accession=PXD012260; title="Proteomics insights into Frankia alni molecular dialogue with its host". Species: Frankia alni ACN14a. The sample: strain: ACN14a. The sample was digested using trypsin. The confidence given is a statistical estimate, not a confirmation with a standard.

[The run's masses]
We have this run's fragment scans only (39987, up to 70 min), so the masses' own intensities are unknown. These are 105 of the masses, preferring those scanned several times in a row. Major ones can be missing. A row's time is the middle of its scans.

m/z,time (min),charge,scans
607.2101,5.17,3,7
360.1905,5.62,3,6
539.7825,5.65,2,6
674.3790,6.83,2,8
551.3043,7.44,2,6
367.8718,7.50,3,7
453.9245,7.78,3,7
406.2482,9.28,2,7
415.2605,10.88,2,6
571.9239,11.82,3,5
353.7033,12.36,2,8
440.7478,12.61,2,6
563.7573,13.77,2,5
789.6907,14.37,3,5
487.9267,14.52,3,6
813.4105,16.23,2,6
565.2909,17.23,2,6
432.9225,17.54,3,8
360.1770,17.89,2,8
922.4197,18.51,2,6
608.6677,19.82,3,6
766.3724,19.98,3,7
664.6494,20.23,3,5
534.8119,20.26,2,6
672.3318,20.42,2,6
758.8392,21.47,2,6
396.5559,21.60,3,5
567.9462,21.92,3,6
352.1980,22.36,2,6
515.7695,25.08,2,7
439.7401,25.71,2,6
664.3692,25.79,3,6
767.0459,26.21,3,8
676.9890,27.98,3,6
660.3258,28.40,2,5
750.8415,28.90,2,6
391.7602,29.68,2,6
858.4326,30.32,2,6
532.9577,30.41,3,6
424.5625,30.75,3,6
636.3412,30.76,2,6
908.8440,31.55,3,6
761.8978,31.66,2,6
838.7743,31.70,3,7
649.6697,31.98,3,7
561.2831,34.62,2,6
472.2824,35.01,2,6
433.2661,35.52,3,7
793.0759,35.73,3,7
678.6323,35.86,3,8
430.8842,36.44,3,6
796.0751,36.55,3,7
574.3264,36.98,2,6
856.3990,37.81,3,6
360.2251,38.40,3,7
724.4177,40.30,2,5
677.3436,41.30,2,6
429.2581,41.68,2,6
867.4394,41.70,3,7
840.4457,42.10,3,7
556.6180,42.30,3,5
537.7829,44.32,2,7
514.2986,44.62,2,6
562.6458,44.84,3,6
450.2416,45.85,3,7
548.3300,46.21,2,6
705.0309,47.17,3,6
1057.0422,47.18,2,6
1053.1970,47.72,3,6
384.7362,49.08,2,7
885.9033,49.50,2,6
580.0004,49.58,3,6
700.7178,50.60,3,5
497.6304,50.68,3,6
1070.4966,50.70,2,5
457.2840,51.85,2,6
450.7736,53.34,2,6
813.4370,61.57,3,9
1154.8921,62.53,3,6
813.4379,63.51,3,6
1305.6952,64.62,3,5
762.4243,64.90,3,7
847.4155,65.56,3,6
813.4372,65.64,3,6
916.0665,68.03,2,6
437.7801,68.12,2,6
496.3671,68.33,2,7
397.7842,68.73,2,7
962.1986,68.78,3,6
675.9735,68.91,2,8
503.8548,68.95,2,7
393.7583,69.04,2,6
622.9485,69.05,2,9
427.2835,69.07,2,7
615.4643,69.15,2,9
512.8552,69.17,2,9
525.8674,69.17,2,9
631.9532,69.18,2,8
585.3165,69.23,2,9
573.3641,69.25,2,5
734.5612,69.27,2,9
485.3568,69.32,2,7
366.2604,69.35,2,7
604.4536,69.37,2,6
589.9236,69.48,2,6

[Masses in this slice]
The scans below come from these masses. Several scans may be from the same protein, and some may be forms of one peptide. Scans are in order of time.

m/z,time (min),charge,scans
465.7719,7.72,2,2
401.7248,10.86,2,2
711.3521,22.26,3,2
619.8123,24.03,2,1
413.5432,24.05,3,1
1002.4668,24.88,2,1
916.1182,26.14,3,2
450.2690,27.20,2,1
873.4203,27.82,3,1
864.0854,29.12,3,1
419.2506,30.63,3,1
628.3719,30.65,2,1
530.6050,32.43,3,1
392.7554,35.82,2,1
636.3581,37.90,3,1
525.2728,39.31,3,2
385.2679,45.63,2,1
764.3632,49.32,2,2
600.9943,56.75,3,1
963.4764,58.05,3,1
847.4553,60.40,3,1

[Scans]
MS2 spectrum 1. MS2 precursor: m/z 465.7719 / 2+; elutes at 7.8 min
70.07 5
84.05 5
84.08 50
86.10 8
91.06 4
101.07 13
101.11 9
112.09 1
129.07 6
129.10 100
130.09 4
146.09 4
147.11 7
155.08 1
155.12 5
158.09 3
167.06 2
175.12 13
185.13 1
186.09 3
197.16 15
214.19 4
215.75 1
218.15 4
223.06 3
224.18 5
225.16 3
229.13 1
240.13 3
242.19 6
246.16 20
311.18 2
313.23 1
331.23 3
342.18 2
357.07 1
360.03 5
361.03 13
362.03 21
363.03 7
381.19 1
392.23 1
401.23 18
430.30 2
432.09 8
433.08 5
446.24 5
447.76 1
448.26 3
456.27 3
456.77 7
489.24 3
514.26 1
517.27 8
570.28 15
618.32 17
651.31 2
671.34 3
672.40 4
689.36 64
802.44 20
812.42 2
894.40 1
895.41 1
Explained peaks: 175.12 is y1 +R; 446.24 is y4 +AAE; 517.27 is y5 +A; 618.32 is y6 +T; 689.36 is y7 +A; 802.44 is y8 +I; 242.19 is b2 +KI; 313.23 is b3 +A; 158.09 is y1-NH3; 671.34 is y7-H2O; 224.18 is b2-H2O; 225.16 is b2-NH3; 101.11 is a1; 214.19 is a2; 456.77 is precursor-H2O^2; 84.05 is Imm-E-H2O; 84.08 is Imm-K-NH3; 86.10 is Imm-L/I; 112.09 is Imm-R-NH3
Potential peptides: {"KIATAAAER": "95%"}

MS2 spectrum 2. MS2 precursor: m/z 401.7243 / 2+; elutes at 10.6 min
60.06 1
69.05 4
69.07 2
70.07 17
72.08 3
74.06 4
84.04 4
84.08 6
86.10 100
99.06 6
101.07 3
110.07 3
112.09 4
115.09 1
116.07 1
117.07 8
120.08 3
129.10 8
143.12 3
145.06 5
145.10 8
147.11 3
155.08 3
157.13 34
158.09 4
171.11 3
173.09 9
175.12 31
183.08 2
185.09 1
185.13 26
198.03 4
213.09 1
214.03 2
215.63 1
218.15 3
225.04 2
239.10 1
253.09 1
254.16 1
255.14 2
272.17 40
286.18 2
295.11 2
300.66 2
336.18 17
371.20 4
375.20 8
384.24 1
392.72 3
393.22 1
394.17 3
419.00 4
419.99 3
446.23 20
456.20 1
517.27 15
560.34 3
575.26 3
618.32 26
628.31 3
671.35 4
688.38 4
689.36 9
Compared with scan 1, this peptide measures about 128.10 Da lighter. Recurring here: scan 1's y1, y4, y5, y6 and y7. Shifted by that mass: that scan's b3 to 185.13 (b2 here).
Explained peaks: 175.12 is y1 +R; 375.20 is y3 +AE; 446.23 is y4 +A; 517.27 is y5 +A; 618.32 is y6 +T; 689.36 is y7 +A; 185.13 is b2 +IA; 286.18 is b3 +T; 158.09 is y1-NH3; 300.66 is y6-H2O^2; 671.35 is y7-H2O; 336.18 is y7-H2O^2; 157.13 is a2; 392.72 is precursor-H2O^2; 145.10 is internal-AT-CO; 155.08 is internal-AT-H2O; 173.09 is internal-AT; 74.06 is Imm-T; 84.04 is Imm-E-H2O; 86.10 is Imm-L/I; 112.09 is Imm-R-NH3
Potential peptides: {"IATAAAER": "99%"}

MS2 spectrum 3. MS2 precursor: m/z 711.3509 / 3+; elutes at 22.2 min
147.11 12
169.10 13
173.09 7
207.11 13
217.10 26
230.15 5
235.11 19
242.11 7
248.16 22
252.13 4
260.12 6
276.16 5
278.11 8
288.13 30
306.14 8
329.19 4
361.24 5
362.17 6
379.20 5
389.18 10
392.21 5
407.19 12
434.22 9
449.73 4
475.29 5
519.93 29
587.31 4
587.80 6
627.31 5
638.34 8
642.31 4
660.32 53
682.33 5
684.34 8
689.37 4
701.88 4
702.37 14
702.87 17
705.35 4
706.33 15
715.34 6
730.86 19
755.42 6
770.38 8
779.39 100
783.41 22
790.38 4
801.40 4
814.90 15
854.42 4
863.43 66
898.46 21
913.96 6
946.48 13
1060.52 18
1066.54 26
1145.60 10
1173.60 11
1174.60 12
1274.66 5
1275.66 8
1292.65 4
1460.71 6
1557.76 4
Explained peaks: 147.11 is y1 +K; 276.16 is y2 +E; 434.22 is y4 +SA; 660.32 is y6 +PE; 682.33 is y12^2; 1460.71 is y13 +P; 730.86 is y13^2; 1557.76 is y14 +P; 779.39 is y14^2; 814.90 is y15^2 +A; 863.43 is y16^2 +P; 913.96 is y17^2 +T; 235.11 is b2 +FS; 306.14 is b3 +A; 407.19 is b4 +T; 642.31 is y6-H2O; 770.38 is y14-H2O^2; 854.42 is y16-H2O^2; 217.10 is b2-H2O; 288.13 is b3-H2O; 389.18 is b4-H2O; 207.11 is a2; 379.20 is a4; 705.35 is precursor-H2O^3; 169.10 is internal-PA; 173.09 is internal-AT; 242.11 is internal-SAT-H2O; 260.12 is internal-SAT
Potential peptides: {"FSATPAPPPRPHTDPESAEK": "99%"}
Likely co-fragmented peptide: RATPNSGVYNLTK/2 at m/z 710.88, with 248.16 is y2; 329.19 is b3; 361.24 is y3; 475.29 is y4; 684.34 is b7; 783.41 is b8; 946.48 is b9; 1060.52 is b10; 1173.60 is b11

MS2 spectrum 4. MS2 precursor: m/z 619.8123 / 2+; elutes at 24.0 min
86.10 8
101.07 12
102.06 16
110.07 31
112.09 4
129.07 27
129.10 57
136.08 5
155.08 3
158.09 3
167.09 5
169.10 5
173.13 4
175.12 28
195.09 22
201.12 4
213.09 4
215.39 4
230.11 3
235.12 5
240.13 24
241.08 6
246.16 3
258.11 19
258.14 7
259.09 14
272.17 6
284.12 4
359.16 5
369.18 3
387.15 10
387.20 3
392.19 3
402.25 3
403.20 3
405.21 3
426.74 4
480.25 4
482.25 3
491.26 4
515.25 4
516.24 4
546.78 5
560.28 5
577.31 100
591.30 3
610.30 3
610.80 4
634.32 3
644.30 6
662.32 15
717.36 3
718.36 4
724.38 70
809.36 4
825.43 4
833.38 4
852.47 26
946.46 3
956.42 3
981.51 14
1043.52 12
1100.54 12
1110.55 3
Explained peaks: 175.12 is y1 +R; 246.16 is y2 +A; 480.25 is y4 +AY; 577.31 is y5 +P; 724.38 is y6 +F; 852.47 is y7 +K; 426.74 is y7^2; 981.51 is y8 +E; 491.26 is y8^2; 1110.55 is y9 +E; 591.30 is y10^2 +A; 129.07 is b2 +GA; 258.11 is b3 +E; 387.15 is b4 +E; 515.25 is b5 +K; 662.32 is b6 +F; 158.09 is y1-NH3; 392.19 is y3-NH3; 560.28 is y5-NH3; 482.25 is y8-H2O^2; 546.78 is y9-H2O^2; 644.30 is b6-H2O; 101.07 is a2; 230.11 is a3; 359.16 is a4; 634.32 is a6; 610.80 is precursor-H2O^2; 169.10 is internal-PA; 240.13 is internal-EK-H2O; 241.08 is internal-EE-H2O; 258.14 is internal-EK; 259.09 is internal-EE; 387.20 is internal-EKF-H2O; 403.20 is internal-PAYA; 405.21 is internal-EKF; 102.06 is Imm-E; 112.09 is Imm-R-NH3; 136.08 is Imm-Y
Potential peptides: {"GAEEKFPAYAR": "99%"}

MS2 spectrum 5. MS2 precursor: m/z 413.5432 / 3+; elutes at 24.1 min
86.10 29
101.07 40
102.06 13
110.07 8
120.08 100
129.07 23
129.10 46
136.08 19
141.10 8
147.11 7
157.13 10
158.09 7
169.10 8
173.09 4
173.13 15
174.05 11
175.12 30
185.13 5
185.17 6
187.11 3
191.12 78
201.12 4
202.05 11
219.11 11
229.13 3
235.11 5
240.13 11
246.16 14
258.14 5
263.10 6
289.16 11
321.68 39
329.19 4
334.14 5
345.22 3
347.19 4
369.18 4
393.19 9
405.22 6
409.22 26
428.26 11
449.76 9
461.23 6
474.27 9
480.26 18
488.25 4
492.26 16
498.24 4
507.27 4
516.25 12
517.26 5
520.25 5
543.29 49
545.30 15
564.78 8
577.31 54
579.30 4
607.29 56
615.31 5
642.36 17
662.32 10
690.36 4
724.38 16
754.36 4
Same neutral mass as scan 4, in a different charge state and at about the same time. Recurring here: that scan's b2, b6, y1, y2, y4, y5 and y6.
Explained peaks: 175.12 is y1 +R; 246.16 is y2 +A; 409.22 is y3 +Y; 480.26 is y4 +A; 577.31 is y5 +P; 289.16 is y5^2; 724.38 is y6 +F; 129.07 is b2 +GA; 662.32 is b6; 158.09 is y1-NH3; 229.13 is y2-NH3; 101.07 is a2; 102.06 is Imm-E; 120.08 is Imm-F; 136.08 is Imm-Y
Potential peptides: {"GAEEKFPAYAR": "99%"}

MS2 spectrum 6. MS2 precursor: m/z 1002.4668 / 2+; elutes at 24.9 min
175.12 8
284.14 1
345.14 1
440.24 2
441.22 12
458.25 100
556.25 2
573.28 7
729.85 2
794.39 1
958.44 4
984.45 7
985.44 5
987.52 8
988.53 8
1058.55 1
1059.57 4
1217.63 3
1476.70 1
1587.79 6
Explained peaks: none made
Potential peptides: none found

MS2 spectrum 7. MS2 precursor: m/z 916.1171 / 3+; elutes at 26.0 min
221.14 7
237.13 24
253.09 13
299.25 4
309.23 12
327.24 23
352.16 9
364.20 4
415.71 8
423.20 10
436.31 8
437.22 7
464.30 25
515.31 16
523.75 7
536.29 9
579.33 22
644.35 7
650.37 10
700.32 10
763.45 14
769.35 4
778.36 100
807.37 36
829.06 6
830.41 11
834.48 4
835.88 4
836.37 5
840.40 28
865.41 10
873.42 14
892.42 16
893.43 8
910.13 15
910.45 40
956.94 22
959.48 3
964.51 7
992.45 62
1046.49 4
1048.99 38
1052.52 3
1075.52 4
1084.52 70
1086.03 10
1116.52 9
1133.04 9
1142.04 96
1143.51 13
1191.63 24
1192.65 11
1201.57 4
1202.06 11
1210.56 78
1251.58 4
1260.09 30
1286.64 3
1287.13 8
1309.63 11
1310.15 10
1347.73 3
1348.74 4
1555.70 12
Explained peaks: 515.31 is y4; 644.35 is y5 +E; 830.41 is y7 +GE; 415.71 is y7^2; 1046.49 is y9 +SE; 523.75 is y9^2; 700.32 is y12^2 +HSE; 1555.70 is y14 +GV; 778.36 is y14^2; 835.88 is y15^2 +D; 892.42 is y16^2 +I; 956.94 is y17^2 +E; 992.45 is y18^2 +A; 1048.99 is y19^2 +I; 1084.52 is y20^2 +A; 1142.04 is y21^2 +D; 1210.56 is y22^2 +H; 807.37 is y22^3; 1260.09 is y23^2 +V; 840.40 is y23^3; 1309.63 is y24^2 +V; 873.42 is y24^3; 327.24 is b3 +KVV; 464.30 is b4 +H; 579.33 is b5 +D; 650.37 is b6 +A; 763.45 is b7 +I; 834.48 is b8 +A; 1191.63 is b11 +EID; 1347.73 is b13 +GV; 1116.52 is b21^2; 1286.64 is b24^2 +PSR; 769.35 is y14-H2O^2; 1075.52 is y20-H2O^2; 1133.04 is y21-H2O^2; 1201.57 is y22-H2O^2; 1202.06 is y22-NH3^2; 1251.58 is y23-NH3^2; 309.23 is b3-H2O; 299.25 is a3; 436.31 is a4; 910.13 is precursor-H2O^3; 910.45 is precursor-NH3^3; 237.13 is internal-VH; 253.09 is internal-HD; 352.16 is internal-VHD; 423.20 is internal-VHDA; 836.37 is y15^2 isotope; 1287.13 is b24^2 isotope; 1348.74 is b13 isotope
Potential peptides: {"KVVHDAIAEIDGVHSESEGEEPSRR": "99%"}

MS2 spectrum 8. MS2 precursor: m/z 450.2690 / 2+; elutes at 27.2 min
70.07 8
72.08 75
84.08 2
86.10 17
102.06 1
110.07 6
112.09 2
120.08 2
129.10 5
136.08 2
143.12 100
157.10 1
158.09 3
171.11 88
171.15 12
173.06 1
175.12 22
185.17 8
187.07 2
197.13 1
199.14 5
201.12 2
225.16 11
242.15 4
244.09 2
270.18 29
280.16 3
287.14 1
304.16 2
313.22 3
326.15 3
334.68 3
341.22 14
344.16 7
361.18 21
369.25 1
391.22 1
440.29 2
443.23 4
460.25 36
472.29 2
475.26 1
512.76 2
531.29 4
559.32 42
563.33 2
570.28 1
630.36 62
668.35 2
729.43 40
Explained peaks: 175.12 is y1 +R; 304.16 is y2 +E; 361.18 is y3 +G; 460.25 is y4 +V; 559.32 is y5 +V; 280.16 is y5^2; 630.36 is y6 +A; 729.43 is y7 +V; 171.11 is b2 +AV; 270.18 is b3 +V; 341.22 is b4 +A; 440.29 is b5 +V; 158.09 is y1-NH3; 287.14 is y2-NH3; 344.16 is y3-NH3; 443.23 is y4-NH3; 143.12 is a2; 313.22 is a4; 129.10 is internal-VG-CO; 157.10 is internal-VG; 171.15 is internal-VV-CO; 187.07 is internal-GE; 199.14 is internal-VV; 369.25 is internal-VVAV; 72.08 is Imm-V; 102.06 is Imm-E; 112.09 is Imm-R-NH3
Potential peptides: {"AVVAVVGER": "99%"}

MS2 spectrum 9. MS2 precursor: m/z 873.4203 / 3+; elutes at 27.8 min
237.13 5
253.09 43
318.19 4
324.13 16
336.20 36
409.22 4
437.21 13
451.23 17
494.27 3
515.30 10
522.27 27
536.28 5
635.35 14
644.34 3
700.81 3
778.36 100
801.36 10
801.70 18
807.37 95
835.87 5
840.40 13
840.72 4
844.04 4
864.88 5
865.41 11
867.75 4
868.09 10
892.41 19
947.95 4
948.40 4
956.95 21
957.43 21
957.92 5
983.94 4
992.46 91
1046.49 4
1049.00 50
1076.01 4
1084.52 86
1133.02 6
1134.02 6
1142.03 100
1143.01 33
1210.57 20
Relative to scan 7, this peptide measures about 128.09 Da lighter. The peaks in common include that scan's y17^2, y18^2, y19^2, y20^2, y21^2, y22^2, y22^3 and y23^3. Moved by the same mass: scan 7's b4 to 336.20 (b3 here), b5 to 451.23 (b4 here), b6 to 522.27 (b5 here), b7 to 635.35 (b6 here).
Explained peaks: 515.30 is y4; 644.34 is y5 +E; 1046.49 is y9; 778.36 is y14^2; 835.87 is y15^2 +D; 892.41 is y16^2 +I; 956.95 is y17^2 +E; 992.46 is y18^2 +A; 1049.00 is y19^2 +I; 1084.52 is y20^2 +A; 1142.03 is y21^2 +D; 1210.57 is y22^2 +H; 807.37 is y22^3; 840.40 is y23^3 +V; 336.20 is b3 +VVH; 451.23 is b4 +D; 522.27 is b5 +A; 635.35 is b6 +I; 947.95 is y17-H2O^2; 948.40 is y17-NH3^2; 983.94 is y18-NH3^2; 1076.01 is y20-NH3^2; 1133.02 is y21-H2O^2; 318.19 is b3-H2O; 409.22 is b8-H2O^2; 494.27 is a5; 867.75 is precursor-NH3^3; 237.13 is internal-VH; 253.09 is internal-HD; 324.13 is internal-HDA; 437.21 is internal-HDAI; 868.09 is precursor-NH3^3 isotope
Potential peptides: {"VVHDAIAEIDGVHSESEGEEPSRR": "99%"}

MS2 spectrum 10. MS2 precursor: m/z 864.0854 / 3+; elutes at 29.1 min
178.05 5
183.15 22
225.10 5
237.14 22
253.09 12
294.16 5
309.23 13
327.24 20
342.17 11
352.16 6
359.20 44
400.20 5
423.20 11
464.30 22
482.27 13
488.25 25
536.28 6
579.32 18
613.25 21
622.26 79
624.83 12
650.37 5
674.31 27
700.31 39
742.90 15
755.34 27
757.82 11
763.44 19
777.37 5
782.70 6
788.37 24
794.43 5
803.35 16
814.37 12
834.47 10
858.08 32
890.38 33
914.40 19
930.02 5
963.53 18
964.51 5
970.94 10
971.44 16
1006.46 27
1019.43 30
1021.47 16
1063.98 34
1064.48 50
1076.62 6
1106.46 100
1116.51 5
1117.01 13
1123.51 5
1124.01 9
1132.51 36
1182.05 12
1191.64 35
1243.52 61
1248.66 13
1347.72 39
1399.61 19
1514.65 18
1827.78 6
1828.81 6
Against scan 7, this peptide measures about 156.10 Da lighter. Recurring here: scan 7's b4, b5, b6, b7, b8, b11, b13 and b21^2. Moved by the same mass, divided by the ion's charge: that scan's y4 to 359.20 (y3 here), y5 to 488.25 (y4 here), y7 to 674.31 (y6 here), y9 to 890.38 (y8 here), y12^2 to 622.26 (y11^2 here).
Explained peaks: 359.20 is y3 +PSR; 488.25 is y4 +E; 674.31 is y6 +GE; 803.35 is y7 +E; 890.38 is y8 +S; 1019.43 is y9 +E; 1106.46 is y10 +S; 1243.52 is y11 +H; 622.26 is y11^2; 1399.61 is y13 +GV; 700.31 is y13^2; 1514.65 is y14 +D; 757.82 is y14^2; 814.37 is y15^2 +I; 1827.78 is y17 +AE; 914.40 is y17^2; 970.94 is y18^2 +I; 1006.46 is y19^2 +A; 1063.98 is y20^2 +D; 1132.51 is y21^2 +H; 755.34 is y21^3; 1182.05 is y22^2 +V; 788.37 is y22^3; 327.24 is b3 +KVV; 464.30 is b4 +H; 579.32 is b5 +D; 650.37 is b6 +A; 763.44 is b7 +I; 834.47 is b8 +A; 963.53 is b9 +E; 482.27 is b9^2; 1076.62 is b10 +I; 1191.64 is b11 +D; 1248.66 is b12 +G; 624.83 is b12^2; 1347.72 is b13 +V; 742.90 is b14^2 +H; 1116.51 is b21^2; 342.17 is y3-NH3; 613.25 is y11-H2O^2; 1123.51 is y21-H2O^2; 1124.01 is y21-NH3^2; 309.23 is b3-H2O; 858.08 is precursor-H2O^3; 225.10 is internal-HS; 237.14 is internal-VH; 253.09 is internal-HD; 294.16 is internal-GVH; 352.16 is internal-VHD; 423.20 is internal-VHDA; 971.44 is y18^2 isotope; 1064.48 is y20^2 isotope; 1117.01 is b21^2 isotope
Potential peptides: {"KVVHDAIAEIDGVHSESEGEEPSR": "99%"}

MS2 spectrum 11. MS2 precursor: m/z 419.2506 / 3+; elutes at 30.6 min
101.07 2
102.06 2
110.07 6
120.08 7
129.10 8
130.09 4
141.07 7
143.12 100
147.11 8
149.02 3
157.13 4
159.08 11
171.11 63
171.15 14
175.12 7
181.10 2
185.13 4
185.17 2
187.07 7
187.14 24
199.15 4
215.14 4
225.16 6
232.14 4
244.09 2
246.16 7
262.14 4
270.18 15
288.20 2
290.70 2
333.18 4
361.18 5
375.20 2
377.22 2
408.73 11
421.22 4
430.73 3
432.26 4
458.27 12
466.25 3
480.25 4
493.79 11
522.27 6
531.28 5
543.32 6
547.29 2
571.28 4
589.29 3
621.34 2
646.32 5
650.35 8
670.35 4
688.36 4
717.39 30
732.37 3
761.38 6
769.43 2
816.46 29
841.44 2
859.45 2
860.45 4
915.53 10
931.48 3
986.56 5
Against scan 8, the neutral mass is about 356.21 Da heavier. The peaks in common include that scan's b2 and b3. Moved by the same mass, divided by the ion's charge: that scan's y3 to 717.39 (y6 here), y4 to 816.46 (y7 here), y5 to 915.53 (y8 here), y5^2 to 458.27 (y8^2 here), y6 to 986.56 (y9 here).
Explained peaks: 147.11 is y1 +K; 262.14 is y2 +D; 717.39 is y6; 816.46 is y7 +V; 408.73 is y7^2; 915.53 is y8 +V; 458.27 is y8^2; 986.56 is y9 +A; 493.79 is y9^2; 543.32 is y10^2 +V; 171.11 is b2 +AV; 270.18 is b3 +V; 129.10 is y1-H2O; 130.09 is y1-NH3; 432.26 is b9-H2O^2; 143.12 is a2; 159.08 is internal-GE-CO; 171.15 is internal-VV-CO; 187.07 is internal-GE; 199.15 is internal-VV; 102.06 is Imm-E
Potential peptides: {"AVVAVVGERLDK": "99%"}

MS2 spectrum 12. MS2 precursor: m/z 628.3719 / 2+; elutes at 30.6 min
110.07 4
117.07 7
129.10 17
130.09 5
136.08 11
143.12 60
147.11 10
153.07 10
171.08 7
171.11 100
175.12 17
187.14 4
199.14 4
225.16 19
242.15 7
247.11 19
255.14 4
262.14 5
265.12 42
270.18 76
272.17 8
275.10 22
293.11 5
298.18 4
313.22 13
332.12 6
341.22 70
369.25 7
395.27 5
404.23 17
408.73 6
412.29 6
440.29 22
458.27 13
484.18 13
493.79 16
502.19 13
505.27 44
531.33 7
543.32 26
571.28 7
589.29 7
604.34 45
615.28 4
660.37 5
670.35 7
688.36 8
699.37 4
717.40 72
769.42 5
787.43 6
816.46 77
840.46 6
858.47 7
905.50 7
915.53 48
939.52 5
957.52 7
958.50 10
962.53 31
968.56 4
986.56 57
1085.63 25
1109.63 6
Same neutral mass as scan 11, in a different charge state and at about the same time. Shared peaks include scan 11's y6, y7, y7^2, y8, y8^2, y9, y9^2 and y10^2.
Explained peaks: 147.11 is y1 +K; 262.14 is y2 +D; 531.33 is y4 +RL; 660.37 is y5 +E; 717.40 is y6 +G; 816.46 is y7 +V; 408.73 is y7^2; 915.53 is y8 +V; 458.27 is y8^2; 986.56 is y9 +A; 493.79 is y9^2; 1085.63 is y10 +V; 543.32 is y10^2; 171.11 is b2 +AV; 270.18 is b3 +V; 341.22 is b4 +A; 440.29 is b5 +V; 1109.63 is b11; 129.10 is y1-H2O; 130.09 is y1-NH3; 968.56 is y9-H2O; 143.12 is a2; 313.22 is a4; 412.29 is a5; 199.14 is internal-VV; 369.25 is internal-VVAV
Potential peptides: {"AVVAVVGERLDK": "99%"}

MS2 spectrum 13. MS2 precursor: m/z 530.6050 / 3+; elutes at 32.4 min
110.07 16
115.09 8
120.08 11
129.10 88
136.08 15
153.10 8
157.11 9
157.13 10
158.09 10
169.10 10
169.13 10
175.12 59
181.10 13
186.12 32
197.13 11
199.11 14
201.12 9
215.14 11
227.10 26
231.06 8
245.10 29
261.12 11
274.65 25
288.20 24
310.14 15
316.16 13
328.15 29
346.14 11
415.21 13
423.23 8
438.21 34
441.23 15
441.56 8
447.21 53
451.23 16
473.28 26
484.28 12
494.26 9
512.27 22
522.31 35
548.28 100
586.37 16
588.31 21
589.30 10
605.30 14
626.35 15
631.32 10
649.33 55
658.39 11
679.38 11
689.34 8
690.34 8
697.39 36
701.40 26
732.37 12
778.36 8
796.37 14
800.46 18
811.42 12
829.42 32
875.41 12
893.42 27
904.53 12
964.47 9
Explained peaks: 175.12 is y1 +R; 451.23 is y3 +FE; 548.28 is y4 +P; 274.65 is y4^2; 649.33 is y5 +T; 796.37 is y6 +M[+15.9949]; 893.42 is y7 +P; 447.21 is y7^2; 186.12 is b2 +GK; 626.35 is b6; 697.39 is b7 +A; 157.11 is y1-H2O; 158.09 is y1-NH3; 631.32 is y5-H2O; 316.16 is y5-H2O^2; 732.37 is y6-CH4SO; 778.36 is y6-H2O; 829.42 is y7-CH4SO; 875.41 is y7-H2O; 415.21 is y7-CH4SO^2; 438.21 is y7-H2O^2; 169.10 is b2-NH3; 679.38 is b7-H2O; 181.10 is internal-TP-H2O; 197.13 is internal-TL-H2O; 199.11 is internal-TP; 215.14 is internal-TL; 227.10 is internal-PE; 245.10 is internal-PM[+15.9949]; 310.14 is internal-PET-H2O; 328.15 is internal-PET; 346.14 is internal-PM[+15.9949]T; 441.23 is internal-PETL; 512.27 is internal-PETLA; 120.08 is Imm-F
Potential peptides: {"GKPETLAPM[+15.9949]TPFER": "98%"}

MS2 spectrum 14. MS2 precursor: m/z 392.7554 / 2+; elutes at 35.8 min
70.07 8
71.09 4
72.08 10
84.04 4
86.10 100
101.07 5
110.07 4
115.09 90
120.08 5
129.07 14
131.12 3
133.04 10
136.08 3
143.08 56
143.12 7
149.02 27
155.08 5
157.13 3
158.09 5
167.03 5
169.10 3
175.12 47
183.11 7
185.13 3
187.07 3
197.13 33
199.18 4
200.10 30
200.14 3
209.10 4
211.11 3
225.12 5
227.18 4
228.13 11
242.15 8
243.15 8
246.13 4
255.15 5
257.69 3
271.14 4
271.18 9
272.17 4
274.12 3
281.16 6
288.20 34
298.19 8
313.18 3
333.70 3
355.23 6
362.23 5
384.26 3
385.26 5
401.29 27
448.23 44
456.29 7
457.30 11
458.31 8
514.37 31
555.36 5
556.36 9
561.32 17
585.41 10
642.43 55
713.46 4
Explained peaks: 175.12 is y1 +R; 288.20 is y2 +L; 401.29 is y3 +L; 514.37 is y4 +L; 257.69 is y4^2; 585.41 is y5 +A; 642.43 is y6 +G; 713.46 is y7 +A; 143.08 is b2 +AA; 200.10 is b3 +G; 271.14 is b4 +A; 158.09 is y1-NH3; 271.18 is y2-NH3; 384.26 is y3-NH3; 115.09 is a2; 243.15 is a4; 101.07 is internal-AG-CO; 129.07 is internal-AG; 157.13 is internal-AL-CO; 185.13 is internal-AL; 199.18 is internal-LL-CO; 227.18 is internal-LL; 242.15 is internal-GAL; 313.18 is internal-AGAL; 355.23 is internal-GALL; 86.10 is Imm-L/I
Potential peptides: {"AAGALLLR": "99%"}

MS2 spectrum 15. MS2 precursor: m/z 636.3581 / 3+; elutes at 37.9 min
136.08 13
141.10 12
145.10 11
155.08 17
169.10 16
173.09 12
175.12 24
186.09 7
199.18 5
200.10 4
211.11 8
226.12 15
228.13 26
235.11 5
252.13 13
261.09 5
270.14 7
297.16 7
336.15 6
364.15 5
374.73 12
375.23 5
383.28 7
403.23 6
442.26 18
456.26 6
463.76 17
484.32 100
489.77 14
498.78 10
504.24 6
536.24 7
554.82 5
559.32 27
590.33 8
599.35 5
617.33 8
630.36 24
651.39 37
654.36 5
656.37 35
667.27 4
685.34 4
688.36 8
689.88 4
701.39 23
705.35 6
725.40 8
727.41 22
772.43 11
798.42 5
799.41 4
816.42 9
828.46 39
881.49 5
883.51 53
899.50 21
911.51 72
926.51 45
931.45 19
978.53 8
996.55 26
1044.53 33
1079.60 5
Explained peaks: 175.12 is y1 +R; 484.32 is y4 +PVL; 599.35 is y5 +D; 656.37 is y6 +G; 727.41 is y7 +A; 828.46 is y8 +T; 899.50 is y9 +A; 996.55 is y10 +P; 498.78 is y10^2; 383.28 is b3 +LIR; 651.39 is b7; 374.73 is b8^2 +P; 911.51 is b9 +Y; 456.26 is b9^2; 1079.60 is b11 +PA; 881.49 is y9-H2O; 978.53 is y10-H2O; 489.77 is y10-H2O^2; 199.18 is a2; 883.51 is a9; 141.10 is internal-PA-CO; 145.10 is internal-AT-CO; 155.08 is internal-PG; 169.10 is internal-PA; 173.09 is internal-AT; 252.13 is internal-PAT-H2O; 270.14 is internal-PAT; 136.08 is Imm-Y
Potential peptides: {"LIRPGGGPYPATAGDPVLR": "99%"}

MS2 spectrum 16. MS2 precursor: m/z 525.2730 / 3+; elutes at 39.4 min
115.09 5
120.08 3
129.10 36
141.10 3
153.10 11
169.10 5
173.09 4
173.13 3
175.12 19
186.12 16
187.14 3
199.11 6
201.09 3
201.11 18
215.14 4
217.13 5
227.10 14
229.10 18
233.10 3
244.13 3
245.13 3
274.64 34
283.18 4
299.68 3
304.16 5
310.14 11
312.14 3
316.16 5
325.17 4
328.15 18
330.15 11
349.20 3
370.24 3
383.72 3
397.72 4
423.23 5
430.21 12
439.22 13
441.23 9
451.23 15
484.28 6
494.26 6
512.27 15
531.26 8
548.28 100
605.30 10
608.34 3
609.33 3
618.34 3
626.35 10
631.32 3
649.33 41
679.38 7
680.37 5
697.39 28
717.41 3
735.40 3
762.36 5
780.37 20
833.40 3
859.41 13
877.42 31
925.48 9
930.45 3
Compared with scan 13, the neutral mass is about 16.00 Da lighter. Shared peaks include scan 13's b2, b6, b7, y1, y3, y4, y4^2 and y5. Shifted by that mass, divided by the ion's charge: scan 13's y6 to 780.37, y7 to 877.42, y7^2 to 439.22.
Explained peaks: 175.12 is y1 +R; 304.16 is y2 +E; 451.23 is y3 +F; 548.28 is y4 +P; 274.64 is y4^2; 649.33 is y5 +T; 325.17 is y5^2; 780.37 is y6 +M; 877.42 is y7 +P; 439.22 is y7^2; 186.12 is b2 +GK; 283.18 is b3 +P; 626.35 is b6 +ETL; 697.39 is b7 +A; 349.20 is b7^2; 397.72 is b8^2 +P; 925.48 is b9 +M; 531.26 is y4-NH3; 631.32 is y5-H2O; 316.16 is y5-H2O^2; 762.36 is y6-H2O; 859.41 is y7-H2O; 430.21 is y7-H2O^2; 930.45 is y8-H2O; 169.10 is b2-NH3; 608.34 is b6-H2O; 609.33 is b6-NH3; 679.38 is b7-H2O; 680.37 is b7-NH3; 187.14 is internal-TL-CO; 199.11 is internal-TP; 201.11 is internal-PM-CO; 215.14 is internal-TL; 217.13 is internal-PF-CO; 227.10 is internal-PE; 229.10 is internal-PM; 233.10 is internal-MT; 245.13 is internal-PF; 310.14 is internal-PET-H2O; 312.14 is internal-PMT-H2O; 328.15 is internal-PET; 330.15 is internal-PMT; 441.23 is internal-PETL; 512.27 is internal-PETLA; 120.08 is Imm-F
Potential peptides: {"GKPETLAPMTPFER": "98%"}

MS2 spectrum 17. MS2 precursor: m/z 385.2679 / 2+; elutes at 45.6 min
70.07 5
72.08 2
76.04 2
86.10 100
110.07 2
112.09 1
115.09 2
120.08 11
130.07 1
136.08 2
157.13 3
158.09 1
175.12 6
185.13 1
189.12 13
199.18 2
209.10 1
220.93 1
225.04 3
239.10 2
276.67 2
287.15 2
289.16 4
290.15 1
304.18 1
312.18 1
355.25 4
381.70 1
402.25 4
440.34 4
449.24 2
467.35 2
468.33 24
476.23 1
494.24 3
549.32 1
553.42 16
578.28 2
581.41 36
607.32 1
Explained peaks: 76.04 is y1 +G; 189.12 is y2 +L; 355.25 is b3 +RVV; 468.33 is b4 +I; 581.41 is b5 +L; 440.34 is a4; 553.42 is a5; 72.08 is Imm-V; 86.10 is Imm-L/I; 112.09 is Imm-R-NH3
Potential peptides: {"RVVILLG": "95%"}

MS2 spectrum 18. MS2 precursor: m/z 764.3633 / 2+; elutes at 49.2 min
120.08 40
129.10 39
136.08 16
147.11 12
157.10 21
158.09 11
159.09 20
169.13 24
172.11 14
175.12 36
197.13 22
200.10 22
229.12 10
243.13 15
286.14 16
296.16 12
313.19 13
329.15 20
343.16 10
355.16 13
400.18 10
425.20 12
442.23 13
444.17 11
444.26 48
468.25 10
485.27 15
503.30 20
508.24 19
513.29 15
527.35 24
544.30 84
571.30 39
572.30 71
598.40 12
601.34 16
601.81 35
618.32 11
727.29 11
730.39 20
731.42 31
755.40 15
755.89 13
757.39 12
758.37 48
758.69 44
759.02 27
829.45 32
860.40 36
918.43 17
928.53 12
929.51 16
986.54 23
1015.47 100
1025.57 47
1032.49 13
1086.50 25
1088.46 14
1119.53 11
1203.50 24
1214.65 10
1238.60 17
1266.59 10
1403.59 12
Explained peaks: 147.11 is y1 +K; 572.30 is y6; 918.43 is y8 +C[+57.0215]W; 1015.47 is y9 +P; 508.24 is y9^2; 1086.50 is y10 +A; 157.10 is b2 +GV; 329.15 is b4 +GD; 442.23 is b5 +L; 129.10 is a2; 286.14 is internal-GDL; 355.16 is internal-PADA; 444.17 is internal-PC[+57.0215]W; 727.29 is internal-PC[+57.0215]WPAD; 159.09 is Imm-W
Potential peptides: {"GVGDLAPC[+57.0215]WPADAAK": "99%"}
Likely co-fragmented peptide: YFRPGPAGADSFPVVELQQGR/3 at m/z 764.39, with 175.12 is y1; 601.34 is y5; 730.39 is y6; 829.45 is y7; 1025.57 is y9; 1032.49 is b10; 1266.59 is b12

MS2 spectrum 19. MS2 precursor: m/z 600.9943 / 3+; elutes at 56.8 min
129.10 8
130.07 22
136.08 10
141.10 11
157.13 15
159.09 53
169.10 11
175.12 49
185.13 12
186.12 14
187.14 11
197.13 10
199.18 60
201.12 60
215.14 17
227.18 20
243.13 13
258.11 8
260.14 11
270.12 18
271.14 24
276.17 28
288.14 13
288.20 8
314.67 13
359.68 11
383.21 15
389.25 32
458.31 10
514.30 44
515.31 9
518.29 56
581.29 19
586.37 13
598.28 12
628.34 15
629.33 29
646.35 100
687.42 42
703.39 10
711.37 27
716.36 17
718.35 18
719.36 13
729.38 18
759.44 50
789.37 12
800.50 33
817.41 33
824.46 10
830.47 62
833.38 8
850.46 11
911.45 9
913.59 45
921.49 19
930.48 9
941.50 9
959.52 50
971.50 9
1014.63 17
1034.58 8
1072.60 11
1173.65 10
Explained peaks: 175.12 is y1 +R; 276.17 is y2 +T; 389.25 is y3 +L; 518.29 is y4 +E; 646.35 is y5 +Q; 759.44 is y6 +L; 830.47 is y7 +A; 959.52 is y8 +E; 1072.60 is y9 +L; 1173.65 is y10 +T; 227.18 is b2 +LI; 628.34 is b7; 729.38 is b8 +T; 971.50 is b10 +LE; 186.12 is y3-H2O^2; 629.33 is y5-NH3; 314.67 is y5-H2O^2; 941.50 is y8-H2O; 711.37 is b8-H2O; 824.46 is b9-H2O; 199.18 is a2; 157.13 is internal-AL-CO; 185.13 is internal-AL; 187.14 is internal-TL-CO; 197.13 is internal-TL-H2O; 215.14 is internal-TL; 243.13 is internal-LE; 258.11 is internal-QE
Potential peptides: {"LIGTGGETLEALQELTR": "99%"}
Likely co-fragmented peptide: WTLLTQLVAR/2 at m/z 600.86, with 288.14 is b2; 458.31 is y4; 514.30 is b4; 586.37 is y5; 687.42 is y6; 800.50 is y7; 913.59 is y8; 1014.63 is y9

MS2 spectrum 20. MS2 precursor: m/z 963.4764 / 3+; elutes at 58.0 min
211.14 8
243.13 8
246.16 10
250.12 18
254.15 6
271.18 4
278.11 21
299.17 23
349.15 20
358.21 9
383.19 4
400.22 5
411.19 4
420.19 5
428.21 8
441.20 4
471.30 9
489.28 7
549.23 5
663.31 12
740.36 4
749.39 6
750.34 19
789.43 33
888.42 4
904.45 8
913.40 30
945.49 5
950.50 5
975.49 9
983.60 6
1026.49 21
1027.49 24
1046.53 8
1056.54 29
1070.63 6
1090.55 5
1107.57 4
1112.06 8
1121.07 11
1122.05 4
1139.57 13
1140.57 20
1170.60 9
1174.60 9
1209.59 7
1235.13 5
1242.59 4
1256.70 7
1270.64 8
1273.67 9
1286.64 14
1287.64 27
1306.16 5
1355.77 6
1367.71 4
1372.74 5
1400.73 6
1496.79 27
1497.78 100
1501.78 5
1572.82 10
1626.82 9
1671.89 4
Explained peaks: 489.28 is y4; 945.49 is y9; 1174.60 is y11 +TQ; 1273.67 is y12 +V; 1372.74 is y13 +V; 1501.78 is y14 +E; 1572.82 is y15 +A; 1671.89 is y16 +V; 950.50 is y18^2 +DL; 1056.54 is y20^2 +PD; 1121.07 is y21^2 +E; 1170.60 is y22^2 +V; 1235.13 is y23^2 +E; 1270.64 is y24^2 +A; 1306.16 is y25^2 +A; 278.11 is b2 +NY; 349.15 is b3 +A; 420.19 is b4 +A; 549.23 is b5 +E; 400.22 is y7-H2O^2; 1112.06 is y21-H2O^2; 250.12 is a2; 441.20 is internal-VEPD
Potential peptides: {"NYAAEVEPDDLVAEVVTQAGRGDGWVK": "99%"}
Likely co-fragmented peptide: ANLEPIFLLYSGGGETSR/2 at m/z 962.50, with 299.17 is b3; 428.21 is b4; 663.31 is y7; 750.34 is y8; 913.40 is y9; 1026.49 is y10; 1139.57 is y11; 1286.64 is y12

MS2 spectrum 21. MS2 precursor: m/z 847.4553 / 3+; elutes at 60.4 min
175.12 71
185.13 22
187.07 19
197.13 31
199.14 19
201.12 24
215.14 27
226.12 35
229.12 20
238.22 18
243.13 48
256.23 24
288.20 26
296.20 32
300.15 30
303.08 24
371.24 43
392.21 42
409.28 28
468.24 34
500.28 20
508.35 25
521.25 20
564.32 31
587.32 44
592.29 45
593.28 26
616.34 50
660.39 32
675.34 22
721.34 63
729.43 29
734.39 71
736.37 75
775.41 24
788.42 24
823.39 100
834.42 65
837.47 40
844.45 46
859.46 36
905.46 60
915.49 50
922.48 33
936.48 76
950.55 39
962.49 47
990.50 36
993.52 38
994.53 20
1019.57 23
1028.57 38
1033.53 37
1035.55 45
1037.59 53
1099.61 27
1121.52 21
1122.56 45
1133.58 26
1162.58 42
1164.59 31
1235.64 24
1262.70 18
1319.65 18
Explained peaks: 175.12 is y1 +R; 616.34 is y6; 729.43 is y7 +L; 844.45 is y8 +D; 915.49 is y9 +A; 1028.57 is y10 +L; 1099.61 is y11 +A; 199.14 is b2 +VV
Potential peptides: {"VVELAGLGQVAMAAMALADLGADVVR": "90%"}
Likely co-fragmented peptide: PVVLVAEELSPAGLEVLSGDFELR/3 at m/z 847.13, with 197.13 is b2; 288.20 is y2; 296.20 is b3; 409.28 is b4; 508.35 is b5; 564.32 is y4; 736.37 is y6; 823.39 is y7; 837.47 is b8; 936.48 is y8; 1035.55 is y9; 1037.59 is b10; 1164.59 is y10; 1262.70 is b13

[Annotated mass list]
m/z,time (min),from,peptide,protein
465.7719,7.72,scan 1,KIATAAAER,R3H domain-containing protein (Q0RAN8)
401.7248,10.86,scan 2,IATAAAER,R3H domain-containing protein (Q0RAN8)
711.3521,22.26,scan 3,FSATPAPPPRPHTDPESAEK,Alpha-methylacyl-CoA racemase (2-methylacyl-CoA racemase) (Q0RK47)
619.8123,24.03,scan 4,GAEEKFPAYAR,Amidohydrolase-related domain-containing protein (Q0RE42)
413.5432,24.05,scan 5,GAEEKFPAYAR,Amidohydrolase-related domain-containing protein (Q0RE42)
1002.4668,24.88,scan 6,no label,-
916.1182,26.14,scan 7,KVVHDAIAEIDGVHSESEGEEPSRR,R3H domain-containing protein (Q0RAN8)
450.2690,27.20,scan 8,AVVAVVGER,R3H domain-containing protein (Q0RAN8)
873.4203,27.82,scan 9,VVHDAIAEIDGVHSESEGEEPSRR,R3H domain-containing protein (Q0RAN8)
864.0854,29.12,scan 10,KVVHDAIAEIDGVHSESEGEEPSR,R3H domain-containing protein (Q0RAN8)
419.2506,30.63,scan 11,AVVAVVGERLDK,R3H domain-containing protein (Q0RAN8)
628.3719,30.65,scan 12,AVVAVVGERLDK,R3H domain-containing protein (Q0RAN8)
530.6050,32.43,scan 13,GKPETLAPM[+15.9949]TPFER,R3H domain-containing protein (Q0RAN8)
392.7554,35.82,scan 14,AAGALLLR,Amidohydrolase-related domain-containing protein (Q0RE42)
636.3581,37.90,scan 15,LIRPGGGPYPATAGDPVLR,Alpha-methylacyl-CoA racemase (2-methylacyl-CoA racemase) (Q0RK47)
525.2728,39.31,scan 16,GKPETLAPMTPFER,R3H domain-containing protein (Q0RAN8)
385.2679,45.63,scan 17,RVVILLG,R3H domain-containing protein (Q0RAN8)
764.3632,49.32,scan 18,GVGDLAPC[+57.0215]WPADAAK,Amidohydrolase-related domain-containing protein (Q0RE42)
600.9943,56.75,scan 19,LIGTGGETLEALQELTR,R3H domain-containing protein (Q0RAN8)
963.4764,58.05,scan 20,NYAAEVEPDDLVAEVVTQAGRGDGWVK,Amidohydrolase-related domain-containing protein (Q0RE42)
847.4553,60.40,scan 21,VVELAGLGQVAMAAMALADLGADVVR,Alpha-methylacyl-CoA racemase (2-methylacyl-CoA racemase) (Q0RK47)

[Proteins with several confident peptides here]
- Scans 1, 2, 7, 8, 9, 10, 11, 12, 13, 16, 17 and 19: 10 peptides of R3H domain-containing protein (FRAAL6880, Q0RAN8). These scans cover residues 70-98, 128-136 and 141-185 of its 185 residues.
- Scans 3, 15 and 21: 3 peptides of Alpha-methylacyl-CoA racemase (2-methylacyl-CoA racemase) (FRAAL3468, Q0RK47). These scans cover residues 13-57 and 338-357 of its 365 residues.
- Scans 4, 5, 14, 18 and 20: 4 peptides of Amidohydrolase-related domain-containing protein (FRAAL5637, Q0RE42). These scans cover residues 83-90, 126-152, 161-175 and 246-256 of its 365 residues.